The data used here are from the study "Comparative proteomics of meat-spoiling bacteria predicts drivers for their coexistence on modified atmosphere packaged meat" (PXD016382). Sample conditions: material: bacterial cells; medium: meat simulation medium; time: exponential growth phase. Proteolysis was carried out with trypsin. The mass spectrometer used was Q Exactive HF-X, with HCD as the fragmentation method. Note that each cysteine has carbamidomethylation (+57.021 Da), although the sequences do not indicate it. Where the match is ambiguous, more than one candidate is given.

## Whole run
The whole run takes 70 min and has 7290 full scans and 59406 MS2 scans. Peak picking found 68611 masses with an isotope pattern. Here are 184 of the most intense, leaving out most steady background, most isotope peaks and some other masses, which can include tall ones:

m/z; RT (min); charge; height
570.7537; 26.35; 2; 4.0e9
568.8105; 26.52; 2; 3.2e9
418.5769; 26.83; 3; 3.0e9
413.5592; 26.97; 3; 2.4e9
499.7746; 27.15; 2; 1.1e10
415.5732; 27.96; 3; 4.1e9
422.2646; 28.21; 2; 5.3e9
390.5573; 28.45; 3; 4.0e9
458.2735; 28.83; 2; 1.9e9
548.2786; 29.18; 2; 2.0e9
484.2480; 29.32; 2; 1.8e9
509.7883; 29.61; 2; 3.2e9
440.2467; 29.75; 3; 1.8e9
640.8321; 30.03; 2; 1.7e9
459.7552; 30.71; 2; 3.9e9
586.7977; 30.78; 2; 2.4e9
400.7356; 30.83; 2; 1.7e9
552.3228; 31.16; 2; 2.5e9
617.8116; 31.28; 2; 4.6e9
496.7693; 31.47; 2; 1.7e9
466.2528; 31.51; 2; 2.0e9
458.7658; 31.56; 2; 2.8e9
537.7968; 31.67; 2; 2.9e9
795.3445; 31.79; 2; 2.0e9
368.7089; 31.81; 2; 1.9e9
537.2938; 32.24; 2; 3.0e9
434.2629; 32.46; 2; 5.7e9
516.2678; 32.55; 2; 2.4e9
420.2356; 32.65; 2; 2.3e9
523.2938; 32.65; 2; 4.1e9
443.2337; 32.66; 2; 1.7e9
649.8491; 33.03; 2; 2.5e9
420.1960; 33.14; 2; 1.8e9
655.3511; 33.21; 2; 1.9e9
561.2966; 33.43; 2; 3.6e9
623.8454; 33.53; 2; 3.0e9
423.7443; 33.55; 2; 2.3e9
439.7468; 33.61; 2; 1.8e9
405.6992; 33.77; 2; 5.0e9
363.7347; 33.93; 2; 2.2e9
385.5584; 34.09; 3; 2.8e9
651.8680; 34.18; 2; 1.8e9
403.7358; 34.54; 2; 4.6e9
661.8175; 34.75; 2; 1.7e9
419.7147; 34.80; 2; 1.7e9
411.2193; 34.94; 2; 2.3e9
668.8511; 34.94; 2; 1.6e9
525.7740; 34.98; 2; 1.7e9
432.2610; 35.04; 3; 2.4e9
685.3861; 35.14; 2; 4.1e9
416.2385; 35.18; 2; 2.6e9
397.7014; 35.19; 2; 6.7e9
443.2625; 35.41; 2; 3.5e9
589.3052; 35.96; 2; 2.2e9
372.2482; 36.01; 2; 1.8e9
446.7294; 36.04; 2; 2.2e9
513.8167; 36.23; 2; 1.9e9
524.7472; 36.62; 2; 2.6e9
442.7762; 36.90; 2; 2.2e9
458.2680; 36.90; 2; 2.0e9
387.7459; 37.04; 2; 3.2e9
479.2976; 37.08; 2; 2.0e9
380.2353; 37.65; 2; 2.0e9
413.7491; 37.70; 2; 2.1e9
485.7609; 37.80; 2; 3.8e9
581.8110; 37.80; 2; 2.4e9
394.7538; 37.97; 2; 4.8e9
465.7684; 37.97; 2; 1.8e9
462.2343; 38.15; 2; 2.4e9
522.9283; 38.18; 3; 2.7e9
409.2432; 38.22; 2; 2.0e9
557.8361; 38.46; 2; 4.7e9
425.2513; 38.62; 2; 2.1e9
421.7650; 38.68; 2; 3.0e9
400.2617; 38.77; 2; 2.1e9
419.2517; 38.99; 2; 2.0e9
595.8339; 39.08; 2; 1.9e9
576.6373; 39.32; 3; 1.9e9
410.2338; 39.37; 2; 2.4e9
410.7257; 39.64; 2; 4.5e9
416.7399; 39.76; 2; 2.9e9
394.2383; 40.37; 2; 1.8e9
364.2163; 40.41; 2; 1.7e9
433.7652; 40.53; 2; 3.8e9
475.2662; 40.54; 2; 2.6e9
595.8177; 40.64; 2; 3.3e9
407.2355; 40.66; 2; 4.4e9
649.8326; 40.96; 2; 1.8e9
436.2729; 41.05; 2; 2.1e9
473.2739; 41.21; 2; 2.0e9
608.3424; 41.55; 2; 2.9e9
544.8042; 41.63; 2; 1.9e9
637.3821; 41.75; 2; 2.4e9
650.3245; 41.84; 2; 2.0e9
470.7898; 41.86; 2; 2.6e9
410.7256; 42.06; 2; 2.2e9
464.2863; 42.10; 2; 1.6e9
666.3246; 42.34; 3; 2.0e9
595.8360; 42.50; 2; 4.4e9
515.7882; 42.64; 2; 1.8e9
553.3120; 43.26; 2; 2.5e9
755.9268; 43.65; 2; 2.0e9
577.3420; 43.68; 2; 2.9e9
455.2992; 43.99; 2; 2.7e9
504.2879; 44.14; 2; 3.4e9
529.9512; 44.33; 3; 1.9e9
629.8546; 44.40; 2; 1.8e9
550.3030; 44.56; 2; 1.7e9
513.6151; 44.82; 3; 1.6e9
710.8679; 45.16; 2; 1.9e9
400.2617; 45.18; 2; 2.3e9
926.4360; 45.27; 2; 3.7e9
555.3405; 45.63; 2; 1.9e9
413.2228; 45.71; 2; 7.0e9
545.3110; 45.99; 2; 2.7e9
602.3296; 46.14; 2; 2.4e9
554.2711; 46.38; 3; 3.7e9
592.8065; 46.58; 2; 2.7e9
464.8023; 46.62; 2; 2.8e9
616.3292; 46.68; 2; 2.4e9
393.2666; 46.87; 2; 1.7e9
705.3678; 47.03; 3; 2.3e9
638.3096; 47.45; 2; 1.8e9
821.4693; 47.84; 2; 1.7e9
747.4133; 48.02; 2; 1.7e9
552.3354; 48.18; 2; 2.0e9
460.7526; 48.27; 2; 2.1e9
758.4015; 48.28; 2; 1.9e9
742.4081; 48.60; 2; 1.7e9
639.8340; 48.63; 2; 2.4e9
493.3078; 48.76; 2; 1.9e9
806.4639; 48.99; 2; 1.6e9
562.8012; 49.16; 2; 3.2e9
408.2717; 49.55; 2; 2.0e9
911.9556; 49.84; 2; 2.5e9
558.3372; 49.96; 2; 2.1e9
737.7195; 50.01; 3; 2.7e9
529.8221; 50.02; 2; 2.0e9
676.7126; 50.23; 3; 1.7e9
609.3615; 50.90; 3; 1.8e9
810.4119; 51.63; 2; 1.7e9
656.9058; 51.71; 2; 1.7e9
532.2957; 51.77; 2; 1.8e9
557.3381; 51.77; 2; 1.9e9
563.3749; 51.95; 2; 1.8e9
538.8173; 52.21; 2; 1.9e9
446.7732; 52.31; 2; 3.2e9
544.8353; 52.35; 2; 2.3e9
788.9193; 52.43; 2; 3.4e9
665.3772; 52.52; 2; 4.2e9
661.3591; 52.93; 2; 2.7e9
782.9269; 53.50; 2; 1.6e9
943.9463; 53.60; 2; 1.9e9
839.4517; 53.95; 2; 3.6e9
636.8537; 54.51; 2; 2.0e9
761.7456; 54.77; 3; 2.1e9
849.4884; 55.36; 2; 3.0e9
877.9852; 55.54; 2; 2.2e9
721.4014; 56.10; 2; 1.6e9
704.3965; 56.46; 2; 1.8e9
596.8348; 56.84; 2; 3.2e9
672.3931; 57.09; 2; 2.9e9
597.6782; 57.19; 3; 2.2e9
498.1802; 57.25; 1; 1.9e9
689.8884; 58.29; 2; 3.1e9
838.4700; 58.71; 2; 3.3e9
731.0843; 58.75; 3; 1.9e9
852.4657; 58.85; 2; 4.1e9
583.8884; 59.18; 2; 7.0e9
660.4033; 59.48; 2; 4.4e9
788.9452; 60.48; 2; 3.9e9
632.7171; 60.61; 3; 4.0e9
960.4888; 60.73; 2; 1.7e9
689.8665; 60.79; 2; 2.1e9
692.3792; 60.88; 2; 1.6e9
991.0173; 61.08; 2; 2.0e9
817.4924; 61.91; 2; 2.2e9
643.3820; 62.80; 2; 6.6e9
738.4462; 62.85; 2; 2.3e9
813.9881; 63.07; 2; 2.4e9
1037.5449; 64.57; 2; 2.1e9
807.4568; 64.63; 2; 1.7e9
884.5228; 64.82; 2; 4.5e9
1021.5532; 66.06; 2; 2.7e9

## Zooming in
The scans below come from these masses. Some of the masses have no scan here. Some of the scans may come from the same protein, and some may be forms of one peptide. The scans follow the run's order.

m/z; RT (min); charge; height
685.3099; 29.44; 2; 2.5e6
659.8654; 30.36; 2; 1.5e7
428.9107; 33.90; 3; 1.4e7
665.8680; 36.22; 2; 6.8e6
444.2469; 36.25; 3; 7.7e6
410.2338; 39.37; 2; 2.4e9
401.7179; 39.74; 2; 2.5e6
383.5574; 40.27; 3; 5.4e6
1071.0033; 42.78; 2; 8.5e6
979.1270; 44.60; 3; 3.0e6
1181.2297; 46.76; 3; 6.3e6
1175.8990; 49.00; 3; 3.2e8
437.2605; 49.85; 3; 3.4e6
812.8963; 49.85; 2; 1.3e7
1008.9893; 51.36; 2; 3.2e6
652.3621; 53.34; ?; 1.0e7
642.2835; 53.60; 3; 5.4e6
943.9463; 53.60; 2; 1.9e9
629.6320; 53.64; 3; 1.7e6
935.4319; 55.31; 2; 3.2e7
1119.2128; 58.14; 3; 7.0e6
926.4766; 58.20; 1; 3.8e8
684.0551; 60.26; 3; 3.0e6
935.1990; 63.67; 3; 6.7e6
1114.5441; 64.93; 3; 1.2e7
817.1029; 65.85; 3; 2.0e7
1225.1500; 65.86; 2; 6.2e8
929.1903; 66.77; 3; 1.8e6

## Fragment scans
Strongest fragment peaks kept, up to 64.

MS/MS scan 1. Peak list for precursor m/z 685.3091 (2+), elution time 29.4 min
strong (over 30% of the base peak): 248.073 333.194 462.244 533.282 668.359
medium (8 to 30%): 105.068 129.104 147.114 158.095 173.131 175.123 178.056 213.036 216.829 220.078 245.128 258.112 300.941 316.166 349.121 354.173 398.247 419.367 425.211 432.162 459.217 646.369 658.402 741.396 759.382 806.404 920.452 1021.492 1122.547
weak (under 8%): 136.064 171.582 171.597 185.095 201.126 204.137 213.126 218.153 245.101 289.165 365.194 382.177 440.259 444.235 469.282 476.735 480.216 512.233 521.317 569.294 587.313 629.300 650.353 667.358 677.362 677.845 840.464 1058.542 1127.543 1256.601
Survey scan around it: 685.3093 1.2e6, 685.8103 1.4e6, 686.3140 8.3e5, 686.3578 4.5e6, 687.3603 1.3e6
Ion assignments:
y1-H2O: 129.104
y1: 147.114
y2-NH3: 201.126
y2: 218.153
a2: 220.078
b2: 248.073
b3: 349.121
y3: 365.194
y4-CH4SO: 398.247
b4-H2O: 432.162
y4-H2O: 444.235
y4: 462.244
y5-CH4SO: 469.282
y5: 533.282
y6: 646.369
y7: 806.404
y8: 920.452
y9: 1021.492
y10-CH4SO: 1058.542
y10: 1122.547
Candidate: SCTTNCLAPM(+15.99)AK [secure, 98%]
Protein: Glyceraldehyde-3-phosphate dehydrogenase (gap, A0A1D2K175)

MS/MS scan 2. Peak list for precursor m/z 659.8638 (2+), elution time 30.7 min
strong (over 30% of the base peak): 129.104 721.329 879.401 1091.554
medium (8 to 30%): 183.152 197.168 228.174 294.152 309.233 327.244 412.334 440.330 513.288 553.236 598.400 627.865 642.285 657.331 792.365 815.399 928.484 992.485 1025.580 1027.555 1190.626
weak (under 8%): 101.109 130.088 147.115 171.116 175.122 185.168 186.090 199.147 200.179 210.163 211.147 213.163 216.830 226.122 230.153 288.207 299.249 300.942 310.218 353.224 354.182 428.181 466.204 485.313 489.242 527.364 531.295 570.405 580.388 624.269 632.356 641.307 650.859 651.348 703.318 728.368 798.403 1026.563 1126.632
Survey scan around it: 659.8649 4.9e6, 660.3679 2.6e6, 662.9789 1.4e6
Ion assignments:
a1: 101.109
y1-H2O: 129.104
y1-NH3: 130.088
y1: 147.115
internal VI-CO: 185.168
internal VV: 199.147
a2: 200.179
b2-H2O: 210.163
b2-NH3: 211.147
internal VI: 213.163
b2: 228.174
y2-CH4SO: 230.153
y2: 294.152
a3: 299.249
b3-H2O: 309.233
b3-NH3: 310.218
b3: 327.244
a4: 412.334
internal PASGD: 428.181
b4: 440.330
y4: 466.204
b11(2+): 513.288
b5: 527.364
y5: 553.236
a6: 570.405
b6-H2O: 580.388
b6: 598.400
y6: 624.269
precursor-CH4SO(2+): 627.865
precursor-H2O(2+): 650.859
precursor-NH3(2+): 651.348
y7-CH4SO: 657.331
y7-H2O: 703.318
y7: 721.329
y8-CH4SO: 728.368
y8: 792.365
y9-CH4SO: 815.399
y9: 879.401
y10-CH4SO: 928.484
y10: 992.485
b11: 1025.580
y11-CH4SO: 1027.555
y11: 1091.554
y12-CH4SO: 1126.632
y12: 1190.626
Candidate: KVVISAPASGDM(+15.99)K [secure, 99%]
Protein: Glyceraldehyde-3-phosphate dehydrogenase (gap, A0A1D2K175)

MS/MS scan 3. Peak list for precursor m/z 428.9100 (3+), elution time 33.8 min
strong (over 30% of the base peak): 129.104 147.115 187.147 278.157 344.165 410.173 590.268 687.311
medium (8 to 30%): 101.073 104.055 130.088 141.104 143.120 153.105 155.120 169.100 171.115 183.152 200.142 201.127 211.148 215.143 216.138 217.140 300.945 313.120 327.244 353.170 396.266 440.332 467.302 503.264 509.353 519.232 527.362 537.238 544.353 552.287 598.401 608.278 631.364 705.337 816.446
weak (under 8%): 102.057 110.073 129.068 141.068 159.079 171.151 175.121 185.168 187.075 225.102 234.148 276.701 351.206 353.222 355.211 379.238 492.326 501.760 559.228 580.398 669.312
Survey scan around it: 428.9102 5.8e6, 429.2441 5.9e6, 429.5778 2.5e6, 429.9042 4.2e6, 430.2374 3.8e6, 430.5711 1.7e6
Ion assignments: -
Candidate: unidentified

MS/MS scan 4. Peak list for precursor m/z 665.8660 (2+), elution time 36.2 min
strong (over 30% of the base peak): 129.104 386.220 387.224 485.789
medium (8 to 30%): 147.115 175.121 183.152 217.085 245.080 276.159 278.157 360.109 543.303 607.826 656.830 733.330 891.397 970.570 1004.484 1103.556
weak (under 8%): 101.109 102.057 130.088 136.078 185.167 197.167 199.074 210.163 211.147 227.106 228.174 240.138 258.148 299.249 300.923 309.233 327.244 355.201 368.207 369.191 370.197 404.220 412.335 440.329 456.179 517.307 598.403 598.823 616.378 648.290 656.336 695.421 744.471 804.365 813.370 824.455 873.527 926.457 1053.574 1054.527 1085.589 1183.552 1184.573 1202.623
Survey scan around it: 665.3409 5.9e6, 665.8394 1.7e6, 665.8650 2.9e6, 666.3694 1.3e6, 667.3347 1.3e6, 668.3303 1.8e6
Relative to scan 2, this peptide measures about 12.00 Da heavier. Recurring here: that scan's b2, b3, b4, b6 and y1. Shifted by that mass: that scan's y7 to 733.330, y8 to 804.365, y9 to 891.397, y10 to 1004.484, y11 to 1103.556.
Ion assignments:
a1: 101.109
y1-H2O: 129.104
y1-NH3: 130.088
y1: 147.115
b2-H2O: 210.163
b2-NH3: 211.147
b2: 228.174
internal APA: 240.138
y2: 278.157
a3: 299.249
b3-H2O: 309.233
b3: 327.244
a4: 412.335
b4: 440.329
internal PAS(+27.99)GD: 456.179
b6: 598.403
y7: 733.330
y8: 804.365
y9: 891.397
y10: 1004.484
b11: 1053.574
y11: 1103.556
y12: 1202.623
Candidate: KVVISAPAS(+27.99)GDMK [probable, 85%]
Protein: Glyceraldehyde-3-phosphate dehydrogenase (gap, A0A1D2K175)

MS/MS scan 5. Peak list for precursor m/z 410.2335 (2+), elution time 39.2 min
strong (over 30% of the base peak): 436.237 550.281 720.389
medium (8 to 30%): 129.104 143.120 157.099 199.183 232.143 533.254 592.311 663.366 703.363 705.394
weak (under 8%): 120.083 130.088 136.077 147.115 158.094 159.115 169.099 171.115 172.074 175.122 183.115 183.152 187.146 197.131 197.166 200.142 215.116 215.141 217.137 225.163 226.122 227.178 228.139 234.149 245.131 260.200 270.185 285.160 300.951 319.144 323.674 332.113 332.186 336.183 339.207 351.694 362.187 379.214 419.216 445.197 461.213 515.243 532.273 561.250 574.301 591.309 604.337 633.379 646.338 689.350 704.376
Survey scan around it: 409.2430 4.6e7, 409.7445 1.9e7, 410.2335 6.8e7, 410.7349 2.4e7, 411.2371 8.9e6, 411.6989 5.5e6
Ion assignments:
imm F: 120.083
a2: 129.104
internal GI-CO: 143.120
b2: 157.099
y1-NH3: 158.094
internal GI: 171.115
internal NG: 172.074
y1: 175.122
internal IN-CO: 200.142
y2-NH3: 215.116
internal IN: 228.139
y2: 232.143
b3: 270.185
internal GIN: 285.160
internal NGF: 319.144
y6-NH3(2+): 323.674
y6(2+): 332.186
y3-NH3: 362.187
y3: 379.214
y4: 436.237
y5-NH3: 533.254
y5: 550.281
y6-NH3: 646.338
y6: 663.366
y7-NH3: 703.363
y7: 720.389
Candidate: VGINGFGR [secure, 99%]
Protein: Glyceraldehyde-3-phosphate dehydrogenase (gap, A0A1D2K175)

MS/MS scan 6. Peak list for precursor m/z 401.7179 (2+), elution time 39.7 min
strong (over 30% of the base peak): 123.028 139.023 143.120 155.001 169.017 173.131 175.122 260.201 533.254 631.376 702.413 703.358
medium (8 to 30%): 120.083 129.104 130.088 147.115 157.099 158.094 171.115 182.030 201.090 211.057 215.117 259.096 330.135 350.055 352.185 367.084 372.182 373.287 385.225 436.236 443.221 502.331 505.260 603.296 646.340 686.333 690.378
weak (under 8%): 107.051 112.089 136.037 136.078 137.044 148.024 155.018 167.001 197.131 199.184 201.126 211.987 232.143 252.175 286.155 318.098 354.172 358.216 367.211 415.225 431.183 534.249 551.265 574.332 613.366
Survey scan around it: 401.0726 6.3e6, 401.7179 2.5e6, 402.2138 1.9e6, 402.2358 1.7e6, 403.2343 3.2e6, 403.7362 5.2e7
Against scan 5, this peptide measures about 17.03 Da lighter. Recurring here: scan 5's b2, y1, y2 and y4. Moved by the same mass: scan 5's y5 to 533.254, y6 to 646.340, y7 to 703.358.
Ion assignments:
imm R-NH3: 112.089
imm F: 120.083
a2: 129.104
b2: 157.099
y1-NH3: 158.094
y1: 175.122
y2-NH3: 215.117
y2: 232.143
b3-H2O: 252.175
y7(2+): 352.185
y4: 436.236
y5: 533.254
y6: 646.340
y7-NH3: 686.333
y7: 703.358
Candidate: VGIN(-17.03)GFGR [favoured, 75%]
Protein: Glyceraldehyde-3-phosphate dehydrogenase (gap, A0A1D2K175), if the peptide is right

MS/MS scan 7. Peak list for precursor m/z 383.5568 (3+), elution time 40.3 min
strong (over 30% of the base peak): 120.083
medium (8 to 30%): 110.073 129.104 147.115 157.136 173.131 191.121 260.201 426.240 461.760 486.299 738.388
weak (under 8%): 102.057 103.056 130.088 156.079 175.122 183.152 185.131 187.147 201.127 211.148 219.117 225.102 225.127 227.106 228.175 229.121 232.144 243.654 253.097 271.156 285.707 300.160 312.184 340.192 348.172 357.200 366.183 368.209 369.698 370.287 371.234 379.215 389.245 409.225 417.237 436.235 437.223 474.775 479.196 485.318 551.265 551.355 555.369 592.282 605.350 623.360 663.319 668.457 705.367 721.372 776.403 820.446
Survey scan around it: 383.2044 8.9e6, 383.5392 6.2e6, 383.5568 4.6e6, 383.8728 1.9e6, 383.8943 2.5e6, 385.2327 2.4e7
Against scan 5, the neutral mass is about 329.20 Da heavier. Recurring here: scan 5's y1, y2, y3 and y4.
Ion assignments:
imm F: 120.083
a2: 173.131
y1: 175.122
b2: 201.127
y2: 232.144
y3: 379.215
y4: 436.235
y9(2+): 474.775
b5: 485.318
y5: 551.265
y7: 721.372
y8: 820.446
Candidate: TVKVGIN(+0.98)GFGR [probable, 95%]
Protein: Glyceraldehyde-3-phosphate dehydrogenase (gap, A0A1D2K175)

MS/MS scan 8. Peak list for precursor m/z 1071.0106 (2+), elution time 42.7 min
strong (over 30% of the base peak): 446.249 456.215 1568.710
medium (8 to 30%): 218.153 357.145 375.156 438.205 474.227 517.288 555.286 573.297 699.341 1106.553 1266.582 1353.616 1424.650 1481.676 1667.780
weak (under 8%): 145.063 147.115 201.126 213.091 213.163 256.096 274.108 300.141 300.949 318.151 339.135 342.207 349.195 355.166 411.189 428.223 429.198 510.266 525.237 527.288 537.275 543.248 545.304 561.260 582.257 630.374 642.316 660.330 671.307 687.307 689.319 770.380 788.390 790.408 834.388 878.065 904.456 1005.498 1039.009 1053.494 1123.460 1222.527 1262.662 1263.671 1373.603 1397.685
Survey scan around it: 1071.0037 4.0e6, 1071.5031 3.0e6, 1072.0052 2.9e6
Ion assignments:
b2: 145.063
y1: 147.115
y2-NH3: 201.126
y2: 218.153
b3-H2O: 256.096
b3: 274.108
internal APM: 300.141
y3: 349.195
b4-H2O: 357.145
b4: 375.156
y4: 446.249
b5-H2O: 456.215
b5: 474.227
y5: 517.288
a6: 545.304
b6-H2O: 555.286
b6: 573.297
y6: 630.374
b7-H2O: 642.316
b7: 660.330
b8-H2O: 699.341
b9-H2O: 770.380
b9: 788.390
y7: 790.408
y16(2+): 834.388
y8: 904.456
y9: 1005.498
y10: 1106.553
y11: 1266.582
y12: 1353.616
y13: 1424.650
y14: 1481.676
y15: 1568.710
y16: 1667.780
Candidate: GSETVVSGASCTTNCLAPMAK [secure, 99%]
Protein: Glyceraldehyde-3-phosphate dehydrogenase (gap, A0A1D2K175)

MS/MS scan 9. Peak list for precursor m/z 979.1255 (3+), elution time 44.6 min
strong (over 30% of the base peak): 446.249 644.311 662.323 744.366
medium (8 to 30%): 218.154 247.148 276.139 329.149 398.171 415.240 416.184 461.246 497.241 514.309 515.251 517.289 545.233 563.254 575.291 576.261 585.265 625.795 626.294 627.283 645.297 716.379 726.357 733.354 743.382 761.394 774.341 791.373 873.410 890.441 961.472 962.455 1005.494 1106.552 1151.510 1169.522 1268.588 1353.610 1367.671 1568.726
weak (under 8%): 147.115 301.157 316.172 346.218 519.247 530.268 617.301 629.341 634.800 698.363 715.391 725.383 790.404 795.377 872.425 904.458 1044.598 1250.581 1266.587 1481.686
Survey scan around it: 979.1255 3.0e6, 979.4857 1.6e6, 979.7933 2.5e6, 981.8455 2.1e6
Relative to scan 8, the neutral mass is about 794.35 Da heavier. Shared peaks include scan 8's y7, y8, y9, y10, y11, y12, y14 and y15. Shifted by that mass: scan 8's b4 to 1169.522 (b11 here), b5 to 1268.588 (b12 here), b6 to 1367.671 (b13 here).
Ion assignments:
y1: 147.115
y2: 218.154
y4: 446.249
y5: 517.289
b11-H2O(2+): 576.261
b11(2+): 585.265
b12-H2O(2+): 625.795
b12-NH3(2+): 626.294
b12(2+): 634.800
b6-H2O: 662.323
y7: 790.404
b7: 795.377
y8: 904.458
y9: 1005.494
y10: 1106.552
b11-H2O: 1151.510
b11: 1169.522
b12-H2O: 1250.581
y11: 1266.587
b12: 1268.588
y12: 1353.610
b13: 1367.671
y14: 1481.686
y15: 1568.726
Candidate: VNHSELDGSETVVSGASCTTNCLAPMAK [probable, 90%]
Protein: Glyceraldehyde-3-phosphate dehydrogenase (gap, A0A1D2K175)

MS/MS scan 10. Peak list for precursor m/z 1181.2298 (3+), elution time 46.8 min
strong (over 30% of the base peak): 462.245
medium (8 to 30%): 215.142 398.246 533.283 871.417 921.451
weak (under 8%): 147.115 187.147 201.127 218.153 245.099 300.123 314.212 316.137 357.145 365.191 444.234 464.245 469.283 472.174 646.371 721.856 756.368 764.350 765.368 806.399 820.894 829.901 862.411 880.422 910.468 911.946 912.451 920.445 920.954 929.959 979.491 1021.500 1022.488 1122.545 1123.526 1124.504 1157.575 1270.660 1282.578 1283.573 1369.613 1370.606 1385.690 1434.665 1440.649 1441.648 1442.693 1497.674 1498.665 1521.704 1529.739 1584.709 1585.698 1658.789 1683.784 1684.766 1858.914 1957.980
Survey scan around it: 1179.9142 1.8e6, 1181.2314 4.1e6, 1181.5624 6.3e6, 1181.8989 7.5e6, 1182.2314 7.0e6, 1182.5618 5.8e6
Compared with scan 1, this peptide measures about 2172.06 Da heavier. The peaks in common include scan 1's y3, y4, y5, y6, y7, y8, y9 and y10.
Ion assignments:
y1: 147.115
a2: 187.147
y2-NH3: 201.127
b2: 215.142
y2: 218.153
internal PM(+15.99): 245.099
b3: 314.212
internal APM(+15.99): 316.137
y3: 365.191
y4-CH4SO: 398.246
y4-H2O: 444.234
y4: 462.245
y5-CH4SO: 469.283
y5: 533.283
y6: 646.371
b13(2+): 721.856
b14-H2O(2+): 756.368
y7: 806.399
b15-H2O(2+): 820.894
b15(2+): 829.901
b16-H2O(2+): 871.417
b16(2+): 880.422
y8: 920.445
b17-H2O(2+): 920.954
b17-NH3(2+): 921.451
b17(2+): 929.959
b18(2+): 979.491
y9: 1021.500
y10: 1122.545
b10: 1157.575
b11: 1270.660
y11: 1282.578
y11+i: 1283.573
y12: 1369.613
y12+i: 1370.606
b12: 1385.690
y13: 1440.649
y13+i: 1441.648
y14: 1497.674
y14+i: 1498.665
b14: 1529.739
y15: 1584.709
b15: 1658.789
y16: 1683.784
b17: 1858.914
b18: 1957.980
Candidate: TIVYNVNHSELDGSETVVSGASCTTNCLAPM(+15.99)AK [secure, 99%]
Protein: Glyceraldehyde-3-phosphate dehydrogenase (gap, A0A1D2K175)

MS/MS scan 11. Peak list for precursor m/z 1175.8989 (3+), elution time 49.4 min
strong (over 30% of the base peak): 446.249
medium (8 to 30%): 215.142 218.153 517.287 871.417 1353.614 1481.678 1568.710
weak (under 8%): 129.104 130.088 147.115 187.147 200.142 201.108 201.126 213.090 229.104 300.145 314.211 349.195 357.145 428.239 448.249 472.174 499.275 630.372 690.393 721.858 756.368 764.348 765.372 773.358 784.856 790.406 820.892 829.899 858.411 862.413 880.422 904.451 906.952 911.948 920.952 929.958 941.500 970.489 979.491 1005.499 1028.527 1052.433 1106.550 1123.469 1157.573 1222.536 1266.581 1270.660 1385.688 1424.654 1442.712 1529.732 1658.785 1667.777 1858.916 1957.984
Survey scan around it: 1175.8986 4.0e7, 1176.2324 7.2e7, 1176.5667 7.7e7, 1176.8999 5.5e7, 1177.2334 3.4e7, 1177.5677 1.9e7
Relative to scan 10, this peptide measures about 15.99 Da lighter. Shared peaks include that scan's b15(2+), b16(2+), b17, b17(2+), b18, b18(2+), y1 and y2. Moved by the same mass: that scan's y3 to 349.195, y4 to 446.249, y5 to 517.287, y6 to 630.372, y7 to 790.406.
Ion assignments:
y1-H2O: 129.104
y1-NH3: 130.088
y1: 147.115
a2: 187.147
y2-H2O: 200.142
internal PM-CO: 201.108
y2-NH3: 201.126
b2: 215.142
y2: 218.153
internal PM: 229.104
b3: 314.211
y3: 349.195
y4-H2O: 428.239
y4: 446.249
y5: 517.287
y6: 630.372
b6: 690.393
b13(2+): 721.858
b14-H2O(2+): 756.368
b14(2+): 765.372
y15(2+): 784.856
y7: 790.406
b15-H2O(2+): 820.892
b15(2+): 829.899
b16-H2O(2+): 871.417
b16(2+): 880.422
y8: 904.451
b17-H2O(2+): 920.952
b17(2+): 929.958
b8: 941.500
b18-H2O(2+): 970.489
b18(2+): 979.491
y9: 1005.499
b9: 1028.527
y10: 1106.550
b10: 1157.573
y11: 1266.581
b11: 1270.660
y12: 1353.614
b12: 1385.688
y13: 1424.654
b13: 1442.712
y14: 1481.678
b14: 1529.732
y15: 1568.710
b15: 1658.785
y16: 1667.777
b17: 1858.916
b18: 1957.984
Candidate: TIVYNVNHSELDGSETVVSGASCTTNCLAPMAK [secure, 99%]
Protein: Glyceraldehyde-3-phosphate dehydrogenase (gap, A0A1D2K175)

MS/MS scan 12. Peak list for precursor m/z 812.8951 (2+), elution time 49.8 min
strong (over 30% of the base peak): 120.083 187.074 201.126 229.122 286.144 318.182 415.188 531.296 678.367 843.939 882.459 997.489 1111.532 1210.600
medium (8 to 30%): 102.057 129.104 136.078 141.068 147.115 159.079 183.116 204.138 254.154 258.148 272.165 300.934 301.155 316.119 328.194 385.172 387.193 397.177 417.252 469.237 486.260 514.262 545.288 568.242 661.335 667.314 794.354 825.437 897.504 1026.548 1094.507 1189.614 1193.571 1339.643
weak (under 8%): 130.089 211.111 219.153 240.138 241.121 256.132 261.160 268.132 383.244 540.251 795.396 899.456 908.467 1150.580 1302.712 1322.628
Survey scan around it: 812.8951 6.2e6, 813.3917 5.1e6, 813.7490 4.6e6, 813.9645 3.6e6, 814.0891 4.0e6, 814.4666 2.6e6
Ion assignments:
imm E: 102.057
imm F: 120.083
y1-H2O: 129.104
y1-NH3: 130.089
y1: 147.115
a2: 159.079
b2: 187.074
internal EV-CO: 201.126
y2: 204.138
internal EV-H2O: 211.111
internal EV: 229.122
a3: 258.148
b3-H2O: 268.132
b3: 286.144
y3-NH3: 301.155
y3: 318.182
internal VEV: 328.194
a4: 387.193
b4-H2O: 397.177
b4: 415.188
y4: 417.252
a5: 486.260
b5: 514.262
y5: 531.296
y6-NH3: 661.335
y6: 678.367
y7: 825.437
y8: 882.459
y9: 997.489
y10-NH3: 1094.507
y10: 1111.532
y11-NH3: 1193.571
y11: 1210.600
y12-NH3: 1322.628
y12: 1339.643
Candidate: GEVEVNDGFFNVNGK [secure, 99%]
Protein: Glyceraldehyde-3-phosphate dehydrogenase (gap, A0A1D2K175)

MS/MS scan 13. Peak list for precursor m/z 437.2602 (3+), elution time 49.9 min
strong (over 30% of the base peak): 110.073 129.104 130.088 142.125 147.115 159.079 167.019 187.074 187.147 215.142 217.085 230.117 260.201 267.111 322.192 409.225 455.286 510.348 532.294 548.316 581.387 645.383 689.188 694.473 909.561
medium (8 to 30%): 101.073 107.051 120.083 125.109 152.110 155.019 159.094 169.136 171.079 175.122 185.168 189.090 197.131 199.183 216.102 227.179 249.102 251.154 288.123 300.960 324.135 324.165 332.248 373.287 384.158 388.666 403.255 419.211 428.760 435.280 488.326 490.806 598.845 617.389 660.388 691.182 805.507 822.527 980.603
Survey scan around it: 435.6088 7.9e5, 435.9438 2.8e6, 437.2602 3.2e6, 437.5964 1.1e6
Ion assignments:
imm Q: 101.073
imm H: 110.073
y1-H2O: 129.104
y1-NH3: 130.088
y1: 147.115
internal AS: 159.079
internal DA: 187.074
y3(2+): 187.147
internal TD-CO: 189.090
b2-H2O: 197.131
internal LL-CO: 199.183
b2: 215.142
internal SQ: 216.102
internal TD: 217.085
internal LL: 227.179
internal HL: 251.154
y2: 260.201
internal TDA: 288.123
internal LAH: 322.192
y3: 373.287
y7-NH3(2+): 403.255
internal LAHL: 435.280
y8(2+): 455.286
y9(2+): 490.806
y4: 510.348
y10(2+): 548.316
y5: 581.387
y11(2+): 598.845
y6: 694.473
y7-NH3: 805.507
y7: 822.527
y8: 909.561
y9: 980.603
Candidate: LTDASQLAHLLK [secure, 99%]
Protein: Glyceraldehyde-3-phosphate dehydrogenase (gap, A0A1D2K175)

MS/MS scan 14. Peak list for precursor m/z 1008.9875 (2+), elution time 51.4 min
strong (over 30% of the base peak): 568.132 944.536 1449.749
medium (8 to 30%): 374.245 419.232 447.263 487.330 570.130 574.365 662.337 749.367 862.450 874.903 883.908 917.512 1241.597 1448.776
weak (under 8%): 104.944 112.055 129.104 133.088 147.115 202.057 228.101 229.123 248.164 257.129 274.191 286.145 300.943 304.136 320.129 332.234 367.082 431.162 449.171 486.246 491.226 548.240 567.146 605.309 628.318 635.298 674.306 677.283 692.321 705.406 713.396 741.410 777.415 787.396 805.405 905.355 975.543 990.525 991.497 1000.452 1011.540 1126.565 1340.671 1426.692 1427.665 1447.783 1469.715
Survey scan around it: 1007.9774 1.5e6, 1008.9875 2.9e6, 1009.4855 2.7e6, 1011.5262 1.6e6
Ion assignments:
y1-H2O: 129.104
y1: 147.115
b3: 320.129
y3: 332.234
b4-H2O: 431.162
y4: 447.263
b4: 449.171
b5: 548.240
b6: 677.283
y9: 1011.540
y10: 1126.565
Candidate: FDGEVEVNDGFFNVN(+0.98)GKK with an M+1 precursor [favoured, 65%]
Protein: Glyceraldehyde-3-phosphate dehydrogenase (gap, A0A1D2K175), if the peptide is right

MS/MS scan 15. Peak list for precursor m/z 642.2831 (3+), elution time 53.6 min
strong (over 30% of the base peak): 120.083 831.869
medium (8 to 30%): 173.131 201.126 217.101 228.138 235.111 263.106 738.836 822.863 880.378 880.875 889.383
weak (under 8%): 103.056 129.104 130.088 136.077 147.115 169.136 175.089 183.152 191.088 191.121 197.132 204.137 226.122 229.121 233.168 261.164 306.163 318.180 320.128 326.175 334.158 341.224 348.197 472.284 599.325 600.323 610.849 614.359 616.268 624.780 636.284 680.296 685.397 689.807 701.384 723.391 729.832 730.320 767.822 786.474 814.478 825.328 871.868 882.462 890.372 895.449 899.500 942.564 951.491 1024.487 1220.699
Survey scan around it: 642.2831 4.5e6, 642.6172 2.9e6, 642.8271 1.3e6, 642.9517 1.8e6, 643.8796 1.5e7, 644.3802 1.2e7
Against scan 12, the neutral mass is about 300.05 Da heavier. Recurring here: that scan's y1, y2, y3 and y8.
Ion assignments:
imm F: 120.083
y1-H2O: 129.104
y1-NH3: 130.088
y1: 147.115
internal EV-CO: 201.126
y2: 204.137
internal EV: 229.121
a2: 235.111
b2: 263.106
y3: 318.180
b3: 320.128
y11-NH3(2+): 616.268
y11(2+): 624.780
precursor-H2O(3+): 636.284
y12-H2O(2+): 680.296
y13-H2O(2+): 729.832
y13-NH3(2+): 730.320
y13(2+): 738.836
y15-H2O(2+): 822.863
y15(2+): 831.869
y16-H2O(2+): 880.378
y16-NH3(2+): 880.875
y8: 882.462
y16(2+): 889.383
Candidate: FDGEVEVNDGFFNVNGK with a calcium ion in place of two protons (+37.947 Da); the site is not settled [probable, 90%]
Protein: Glyceraldehyde-3-phosphate dehydrogenase (gap, A0A1D2K175)

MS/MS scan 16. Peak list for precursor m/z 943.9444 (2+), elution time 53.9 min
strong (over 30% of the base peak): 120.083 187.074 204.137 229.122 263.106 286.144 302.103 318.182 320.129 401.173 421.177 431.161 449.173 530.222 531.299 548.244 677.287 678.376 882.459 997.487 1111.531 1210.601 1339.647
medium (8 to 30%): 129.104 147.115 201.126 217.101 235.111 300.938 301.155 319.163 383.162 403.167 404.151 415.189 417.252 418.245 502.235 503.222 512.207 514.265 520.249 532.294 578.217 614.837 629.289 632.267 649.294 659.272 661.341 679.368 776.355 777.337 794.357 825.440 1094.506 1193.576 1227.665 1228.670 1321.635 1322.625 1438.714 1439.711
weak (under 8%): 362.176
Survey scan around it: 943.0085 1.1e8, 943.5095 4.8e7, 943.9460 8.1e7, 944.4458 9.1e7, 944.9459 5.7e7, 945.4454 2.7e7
Relative to scan 15, the neutral mass is about 37.95 Da lighter. Shared peaks include that scan's b2, b3, y1, y2, y3 and y8.
Ion assignments:
imm F: 120.083
y1-H2O: 129.104
y1: 147.115
internal GE: 187.074
internal EV-CO: 201.126
y2: 204.137
internal EV: 229.122
a2: 235.111
b2: 263.106
internal GEV: 286.144
y3-NH3: 301.155
internal DGE: 302.103
y3: 318.182
b3: 320.129
internal DGEV: 401.173
internal GEVE: 415.189
y4: 417.252
a4: 421.177
b4-H2O: 431.161
b4: 449.173
y5-NH3: 514.265
a5: 520.249
y5: 531.299
b5: 548.244
a6: 649.294
b6-H2O: 659.272
y6-NH3: 661.341
b6: 677.287
b7: 776.355
y7: 825.440
y8: 882.459
y9: 997.487
y10-NH3: 1094.506
y10: 1111.531
y11-NH3: 1193.576
y11: 1210.601
y12-H2O: 1321.635
y12-NH3: 1322.625
y12: 1339.647
y13: 1438.714
y13+i: 1439.711
Candidate: FDGEVEVNDGFFNVNGK [secure, 99%]
Protein: Glyceraldehyde-3-phosphate dehydrogenase (gap, A0A1D2K175)

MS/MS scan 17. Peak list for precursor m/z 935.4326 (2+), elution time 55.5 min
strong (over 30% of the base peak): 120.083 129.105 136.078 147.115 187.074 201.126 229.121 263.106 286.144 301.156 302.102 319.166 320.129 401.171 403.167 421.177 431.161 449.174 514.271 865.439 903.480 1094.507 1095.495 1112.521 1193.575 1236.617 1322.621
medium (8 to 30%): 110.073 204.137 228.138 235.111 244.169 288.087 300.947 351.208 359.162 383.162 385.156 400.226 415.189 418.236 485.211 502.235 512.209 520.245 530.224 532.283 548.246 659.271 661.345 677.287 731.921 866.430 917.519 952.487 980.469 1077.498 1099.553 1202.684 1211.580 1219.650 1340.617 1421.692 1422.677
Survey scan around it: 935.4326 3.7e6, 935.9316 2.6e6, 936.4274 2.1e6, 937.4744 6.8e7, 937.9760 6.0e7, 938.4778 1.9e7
Compared with scan 16, the neutral mass is about 17.02 Da lighter. Recurring here: that scan's b2, b3, b4, b5, b6, y1 and y2. Shifted by that mass: scan 16's y3 to 301.156, y4 to 400.226, y5 to 514.271, y8 to 865.439, y9 to 980.469.
Ion assignments:
imm F: 120.083
y1-H2O: 129.105
y1: 147.115
internal GE: 187.074
internal EV-CO: 201.126
y2: 204.137
internal EV: 229.121
a2: 235.111
b2: 263.106
internal GEV: 286.144
y3: 301.156
internal DGE: 302.102
b3: 320.129
y4: 400.226
internal DGEV: 401.171
internal GEVE: 415.189
a4: 421.177
b4-H2O: 431.161
b4: 449.174
y5: 514.271
a5: 520.245
b5: 548.246
b6-H2O: 659.271
y6: 661.345
b6: 677.287
y8: 865.439
y9: 980.469
y10: 1094.507
y11: 1193.575
y12: 1322.621
y13: 1421.692
Candidate: FDGEVEVNDGFFNVN(-17.03)GK [favoured, 75%]
Protein: Glyceraldehyde-3-phosphate dehydrogenase (gap, A0A1D2K175), if the peptide is right

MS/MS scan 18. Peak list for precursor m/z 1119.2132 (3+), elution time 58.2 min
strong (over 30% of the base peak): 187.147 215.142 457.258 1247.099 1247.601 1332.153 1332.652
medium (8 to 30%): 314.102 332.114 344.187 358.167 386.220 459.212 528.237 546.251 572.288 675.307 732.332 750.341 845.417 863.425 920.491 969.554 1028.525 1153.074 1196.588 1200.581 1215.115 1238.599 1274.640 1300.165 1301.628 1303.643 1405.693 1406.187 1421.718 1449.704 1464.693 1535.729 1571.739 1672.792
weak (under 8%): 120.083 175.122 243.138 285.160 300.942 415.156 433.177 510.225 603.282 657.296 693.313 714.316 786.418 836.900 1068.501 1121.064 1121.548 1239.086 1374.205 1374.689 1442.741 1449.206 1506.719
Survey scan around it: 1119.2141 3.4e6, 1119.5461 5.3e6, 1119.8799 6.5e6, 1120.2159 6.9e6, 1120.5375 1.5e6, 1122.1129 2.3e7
Ion assignments:
imm F: 120.083
y1: 175.122
a2: 187.147
b2: 215.142
internal LE: 243.138
internal EDS-H2O: 314.102
internal EDS: 332.114
b3: 344.187
internal LED: 358.167
y3: 386.220
y4: 457.258
b4: 459.212
b5-H2O: 528.237
b5: 546.251
y5: 572.288
b6-H2O: 675.307
b6: 693.313
b7-H2O: 732.332
b7: 750.341
y7: 786.418
y15(2+): 836.900
b8-H2O: 845.417
b8: 863.425
y9: 1028.525
y21-CH4SO(2+): 1121.064
y21(2+): 1153.074
y22(2+): 1196.588
y11: 1200.581
y23-NH3(2+): 1238.599
y23(2+): 1247.099
y23(2+)+i: 1247.601
y25-CH4SO(2+): 1300.165
y12: 1301.628
y24(2+): 1303.643
y25(2+): 1332.153
y25(2+)+i: 1332.652
y26(2+): 1405.693
y26(2+)+i: 1406.187
y27(2+): 1449.206
y27(2+)+i: 1449.704
y13: 1464.693
y28(2+): 1506.719
y14: 1535.729
y15: 1672.792
Candidate: TLEDSFGITSGLM(+15.99)TTIHAYTGDQNTLDAPNR [secure, 99%]
Protein: Glyceraldehyde-3-phosphate dehydrogenase (gap, A0A1D2K175)

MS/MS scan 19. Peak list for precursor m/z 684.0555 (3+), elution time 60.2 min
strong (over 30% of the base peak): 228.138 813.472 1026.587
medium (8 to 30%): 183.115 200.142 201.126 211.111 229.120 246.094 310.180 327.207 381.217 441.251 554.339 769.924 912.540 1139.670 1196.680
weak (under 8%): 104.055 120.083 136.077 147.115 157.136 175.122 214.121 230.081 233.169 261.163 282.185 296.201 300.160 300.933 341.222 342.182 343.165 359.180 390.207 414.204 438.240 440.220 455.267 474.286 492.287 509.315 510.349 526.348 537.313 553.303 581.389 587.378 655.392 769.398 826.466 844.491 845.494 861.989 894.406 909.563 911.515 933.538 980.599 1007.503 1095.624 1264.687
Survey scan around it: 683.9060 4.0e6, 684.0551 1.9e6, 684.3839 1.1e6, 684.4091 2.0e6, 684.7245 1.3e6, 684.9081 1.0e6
Compared with scan 13, this peptide measures about 740.39 Da heavier. The peaks in common include scan 13's y1, y4, y5, y8 and y9.
Ion assignments:
y1: 147.115
a2: 201.126
b2-H2O: 211.111
b2: 229.120
b3-H2O: 310.180
internal IND: 343.165
b4-H2O: 381.217
internal AIND: 414.204
y4: 510.349
y5: 581.389
y12(2+): 655.392
y14(2+): 769.924
y15(2+): 826.466
y16(2+): 861.989
y8: 909.563
y17(2+): 911.515
y9: 980.599
y10: 1095.624
y11: 1196.680
Candidate: EVVAINDLTDASQLAHLLK [secure, 99%]
Protein: Glyceraldehyde-3-phosphate dehydrogenase (gap, A0A1D2K175)

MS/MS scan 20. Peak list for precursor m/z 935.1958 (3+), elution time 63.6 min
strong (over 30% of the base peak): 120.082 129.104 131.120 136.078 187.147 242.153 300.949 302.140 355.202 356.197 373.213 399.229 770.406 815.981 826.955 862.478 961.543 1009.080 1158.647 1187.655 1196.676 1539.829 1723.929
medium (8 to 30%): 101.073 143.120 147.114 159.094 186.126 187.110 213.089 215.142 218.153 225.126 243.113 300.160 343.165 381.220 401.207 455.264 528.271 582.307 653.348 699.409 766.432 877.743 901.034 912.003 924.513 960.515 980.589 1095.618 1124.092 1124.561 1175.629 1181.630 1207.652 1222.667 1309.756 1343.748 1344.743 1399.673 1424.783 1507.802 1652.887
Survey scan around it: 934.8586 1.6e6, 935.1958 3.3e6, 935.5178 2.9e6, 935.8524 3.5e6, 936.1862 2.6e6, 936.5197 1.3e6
Against scan 19, this peptide measures about 753.42 Da heavier. Shared peaks include that scan's y1, y9, y10 and y11.
Ion assignments:
imm Q: 101.073
y1-H2O: 129.104
y1: 147.114
y3(2+): 187.147
b2-NH3: 225.126
b2: 242.153
internal EGL: 300.160
internal NVE: 343.165
b3: 356.197
internal VEGL: 399.229
internal LTDA: 401.207
b4: 455.264
y9: 980.589
y10: 1095.618
y11: 1196.676
y12: 1309.756
y13: 1424.783
Candidate: IQNVEGLEVVAINDLTDASQLAHLLK [probable, 90%]
Protein: Glyceraldehyde-3-phosphate dehydrogenase (gap, A0A1D2K175)

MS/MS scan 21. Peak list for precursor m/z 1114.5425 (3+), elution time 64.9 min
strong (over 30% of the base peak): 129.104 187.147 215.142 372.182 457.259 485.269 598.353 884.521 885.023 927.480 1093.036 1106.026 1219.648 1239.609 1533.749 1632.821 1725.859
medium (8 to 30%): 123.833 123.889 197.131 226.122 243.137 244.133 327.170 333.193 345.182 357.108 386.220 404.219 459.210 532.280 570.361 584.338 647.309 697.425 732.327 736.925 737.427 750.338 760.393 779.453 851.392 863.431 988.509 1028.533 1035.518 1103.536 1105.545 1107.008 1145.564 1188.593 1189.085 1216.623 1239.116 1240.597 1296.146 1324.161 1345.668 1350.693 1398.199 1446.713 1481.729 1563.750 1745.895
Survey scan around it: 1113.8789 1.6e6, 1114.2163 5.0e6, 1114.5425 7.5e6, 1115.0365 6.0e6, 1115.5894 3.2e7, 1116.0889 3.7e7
Ion assignments:
a2: 187.147
b2-H2O: 197.131
b2: 215.142
y3: 386.220
y4: 457.259
Candidate: TLDDSFGITSGLM(+15.99)TTIHAYTGDQNTLDAPNR [outside chance, 35%]
Protein: a variant or close relative of Glyceraldehyde-3-phosphate dehydrogenase (gap, A0A1D2K175), if the peptide is right

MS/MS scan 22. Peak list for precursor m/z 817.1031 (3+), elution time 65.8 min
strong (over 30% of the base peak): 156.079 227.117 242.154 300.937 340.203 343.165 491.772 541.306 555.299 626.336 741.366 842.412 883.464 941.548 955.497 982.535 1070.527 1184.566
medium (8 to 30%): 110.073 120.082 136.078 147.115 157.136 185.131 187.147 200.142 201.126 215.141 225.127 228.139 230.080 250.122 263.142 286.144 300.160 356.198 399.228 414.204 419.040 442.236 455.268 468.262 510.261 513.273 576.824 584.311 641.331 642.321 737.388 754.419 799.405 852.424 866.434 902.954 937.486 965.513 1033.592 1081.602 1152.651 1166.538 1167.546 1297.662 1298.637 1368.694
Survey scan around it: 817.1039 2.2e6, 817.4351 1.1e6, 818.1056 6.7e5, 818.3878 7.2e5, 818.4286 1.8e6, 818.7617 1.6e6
Compared with scan 20, the neutral mass is about 354.28 Da lighter. Shared peaks include scan 20's b2, b3 and b4. Moved by the same mass: scan 20's y11 to 842.412 (y8 here), y12 to 955.497 (y9 here), y13 to 1070.527 (y10 here).
Ion assignments:
imm H: 110.073
y1: 156.079
internal AI-CO: 157.136
internal AI: 185.131
internal LT-CO: 187.147
internal IN-CO: 200.142
internal LT: 215.141
b2-NH3: 225.127
y2: 227.117
internal IN: 228.139
internal ND: 230.080
b2: 242.154
internal VEG: 286.144
internal EGL: 300.160
y3: 340.203
internal NVE: 343.165
b3: 356.198
internal VEGL: 399.228
internal AIND: 414.204
b4: 455.268
y4: 468.262
y5: 555.299
b5: 584.311
y6: 626.336
b6: 641.331
b7-NH3: 737.388
y7: 741.366
b7: 754.419
y8: 842.412
b8-NH3: 866.434
b8: 883.464
y9-H2O: 937.486
y9: 955.497
b9-NH3: 965.513
b9: 982.535
y10: 1070.527
b10: 1081.602
b11: 1152.651
y11-NH3: 1167.546
y11: 1184.566
y12: 1297.662
y13: 1368.694
Candidate: IQNVEGLEVVAINDLTDASQLAH [secure, 99%]
Protein: Glyceraldehyde-3-phosphate dehydrogenase (gap, A0A1D2K175)

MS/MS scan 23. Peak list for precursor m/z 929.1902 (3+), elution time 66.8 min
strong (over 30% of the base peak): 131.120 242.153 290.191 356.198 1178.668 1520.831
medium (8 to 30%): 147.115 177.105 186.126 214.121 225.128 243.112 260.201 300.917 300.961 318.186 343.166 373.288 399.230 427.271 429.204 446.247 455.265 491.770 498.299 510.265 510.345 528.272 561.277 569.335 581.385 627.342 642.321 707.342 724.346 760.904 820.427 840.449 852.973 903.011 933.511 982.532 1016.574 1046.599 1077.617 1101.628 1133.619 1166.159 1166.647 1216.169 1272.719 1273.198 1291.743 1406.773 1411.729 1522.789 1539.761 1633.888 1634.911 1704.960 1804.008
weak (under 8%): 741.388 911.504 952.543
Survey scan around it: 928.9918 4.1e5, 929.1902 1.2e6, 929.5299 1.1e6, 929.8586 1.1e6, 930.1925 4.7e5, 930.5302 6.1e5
Relative to scan 20, this peptide measures about 18.02 Da lighter. Recurring here: scan 20's b2, b3, b4 and y1. Moved by the same mass: scan 20's y10 to 1077.617, y11 to 1178.668, y12 to 1291.743, y13 to 1406.773.
Ion assignments:
y1: 147.115
internal NV-CO: 186.126
internal NV: 214.121
b2-NH3: 225.128
b2: 242.153
internal QN: 243.112
y2: 260.201
internal NVE: 343.166
b3: 356.198
y3: 373.288
internal VEGL: 399.230
a4: 427.271
internal EGLE: 429.204
b4: 455.265
y4: 510.345
y5: 581.385
y14(2+): 760.904
y16(2+): 852.973
b9: 982.532
y19(2+): 1016.574
y10: 1077.617
y21(2+): 1101.628
y22(2+): 1166.159
y11: 1178.668
y24(2+): 1272.719
y12: 1291.743
y13: 1406.773
y14: 1520.831
y15: 1633.888
y16: 1704.960
y17: 1804.008
Candidate: IQNVEGLEVVAINDLTD(-18.01)ASQLAHLLK [uncertain, 55%]; IQNVEGLEVVAINDLTDAS(-18.01)QLAHLLK [outside chance, 30%]
The doubt is over which residue is modified.
Protein: Glyceraldehyde-3-phosphate dehydrogenase (gap, A0A1D2K175)

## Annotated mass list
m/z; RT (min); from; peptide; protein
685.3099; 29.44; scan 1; SCTTNCLAPM(+15.99)AK; gap
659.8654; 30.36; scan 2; KVVISAPASGDM(+15.99)K; gap
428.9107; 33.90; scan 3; not assigned; -
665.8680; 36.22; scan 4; KVVISAPAS(+27.99)GDMK; gap
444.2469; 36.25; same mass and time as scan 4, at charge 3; KVVISAPAS(+27.99)GDMK; gap
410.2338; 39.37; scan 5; VGINGFGR; gap
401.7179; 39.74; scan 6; VGIN(-17.03)GFGR (uncertain); gap, if the peptide is right
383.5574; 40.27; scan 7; TVKVGIN(+0.98)GFGR; gap
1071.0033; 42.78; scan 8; GSETVVSGASCTTNCLAPMAK; gap
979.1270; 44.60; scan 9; VNHSELDGSETVVSGASCTTNCLAPMAK; gap
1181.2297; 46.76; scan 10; TIVYNVNHSELDGSETVVSGASCTTNCLAPM(+15.99)AK; gap
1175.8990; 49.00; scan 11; TIVYNVNHSELDGSETVVSGASCTTNCLAPMAK; gap
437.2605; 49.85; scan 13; LTDASQLAHLLK; gap
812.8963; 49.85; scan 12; GEVEVNDGFFNVNGK; gap
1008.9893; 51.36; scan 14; FDGEVEVNDGFFNVN(+0.98)GKK with an M+1 precursor (uncertain); gap, if the peptide is right
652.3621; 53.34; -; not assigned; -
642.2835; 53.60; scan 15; FDGEVEVNDGFFNVNGK with a calcium ion in place of two protons (+37.947 Da) (unlocalised); gap
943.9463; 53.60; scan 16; FDGEVEVNDGFFNVNGK; gap
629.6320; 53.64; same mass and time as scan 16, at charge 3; FDGEVEVNDGFFNVNGK; gap
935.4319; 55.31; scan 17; FDGEVEVNDGFFNVN(-17.03)GK (uncertain); gap, if the peptide is right
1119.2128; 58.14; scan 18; TLEDSFGITSGLM(+15.99)TTIHAYTGDQNTLDAPNR; gap
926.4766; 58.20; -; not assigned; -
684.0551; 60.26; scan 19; EVVAINDLTDASQLAHLLK; gap
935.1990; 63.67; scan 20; IQNVEGLEVVAINDLTDASQLAHLLK; gap
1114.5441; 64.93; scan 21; TLDDSFGITSGLM(+15.99)TTIHAYTGDQNTLDAPNR (only a guess); a variant or close relative of gap, if the peptide is right
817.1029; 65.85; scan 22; IQNVEGLEVVAINDLTDASQLAH; gap
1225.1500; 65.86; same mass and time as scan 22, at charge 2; IQNVEGLEVVAINDLTDASQLAH; gap
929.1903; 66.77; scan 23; IQNVEGLEVVAINDLTD(-18.01)ASQLAHLLK (site uncertain); gap

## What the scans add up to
- Scans 1, 2, 4, 5, 7, 8, 9, 10, 11, 12, 13, 15, 16, 18, 19, 20, 22 and 23: 14 peptides of Glyceraldehyde-3-phosphate dehydrogenase (gap, A0A1D2K175). These scans cover residues 2-12, 21-46, 54-70 and 116-192 of its 338 residues. Scans 6, 14, 17 and 21 may belong here too.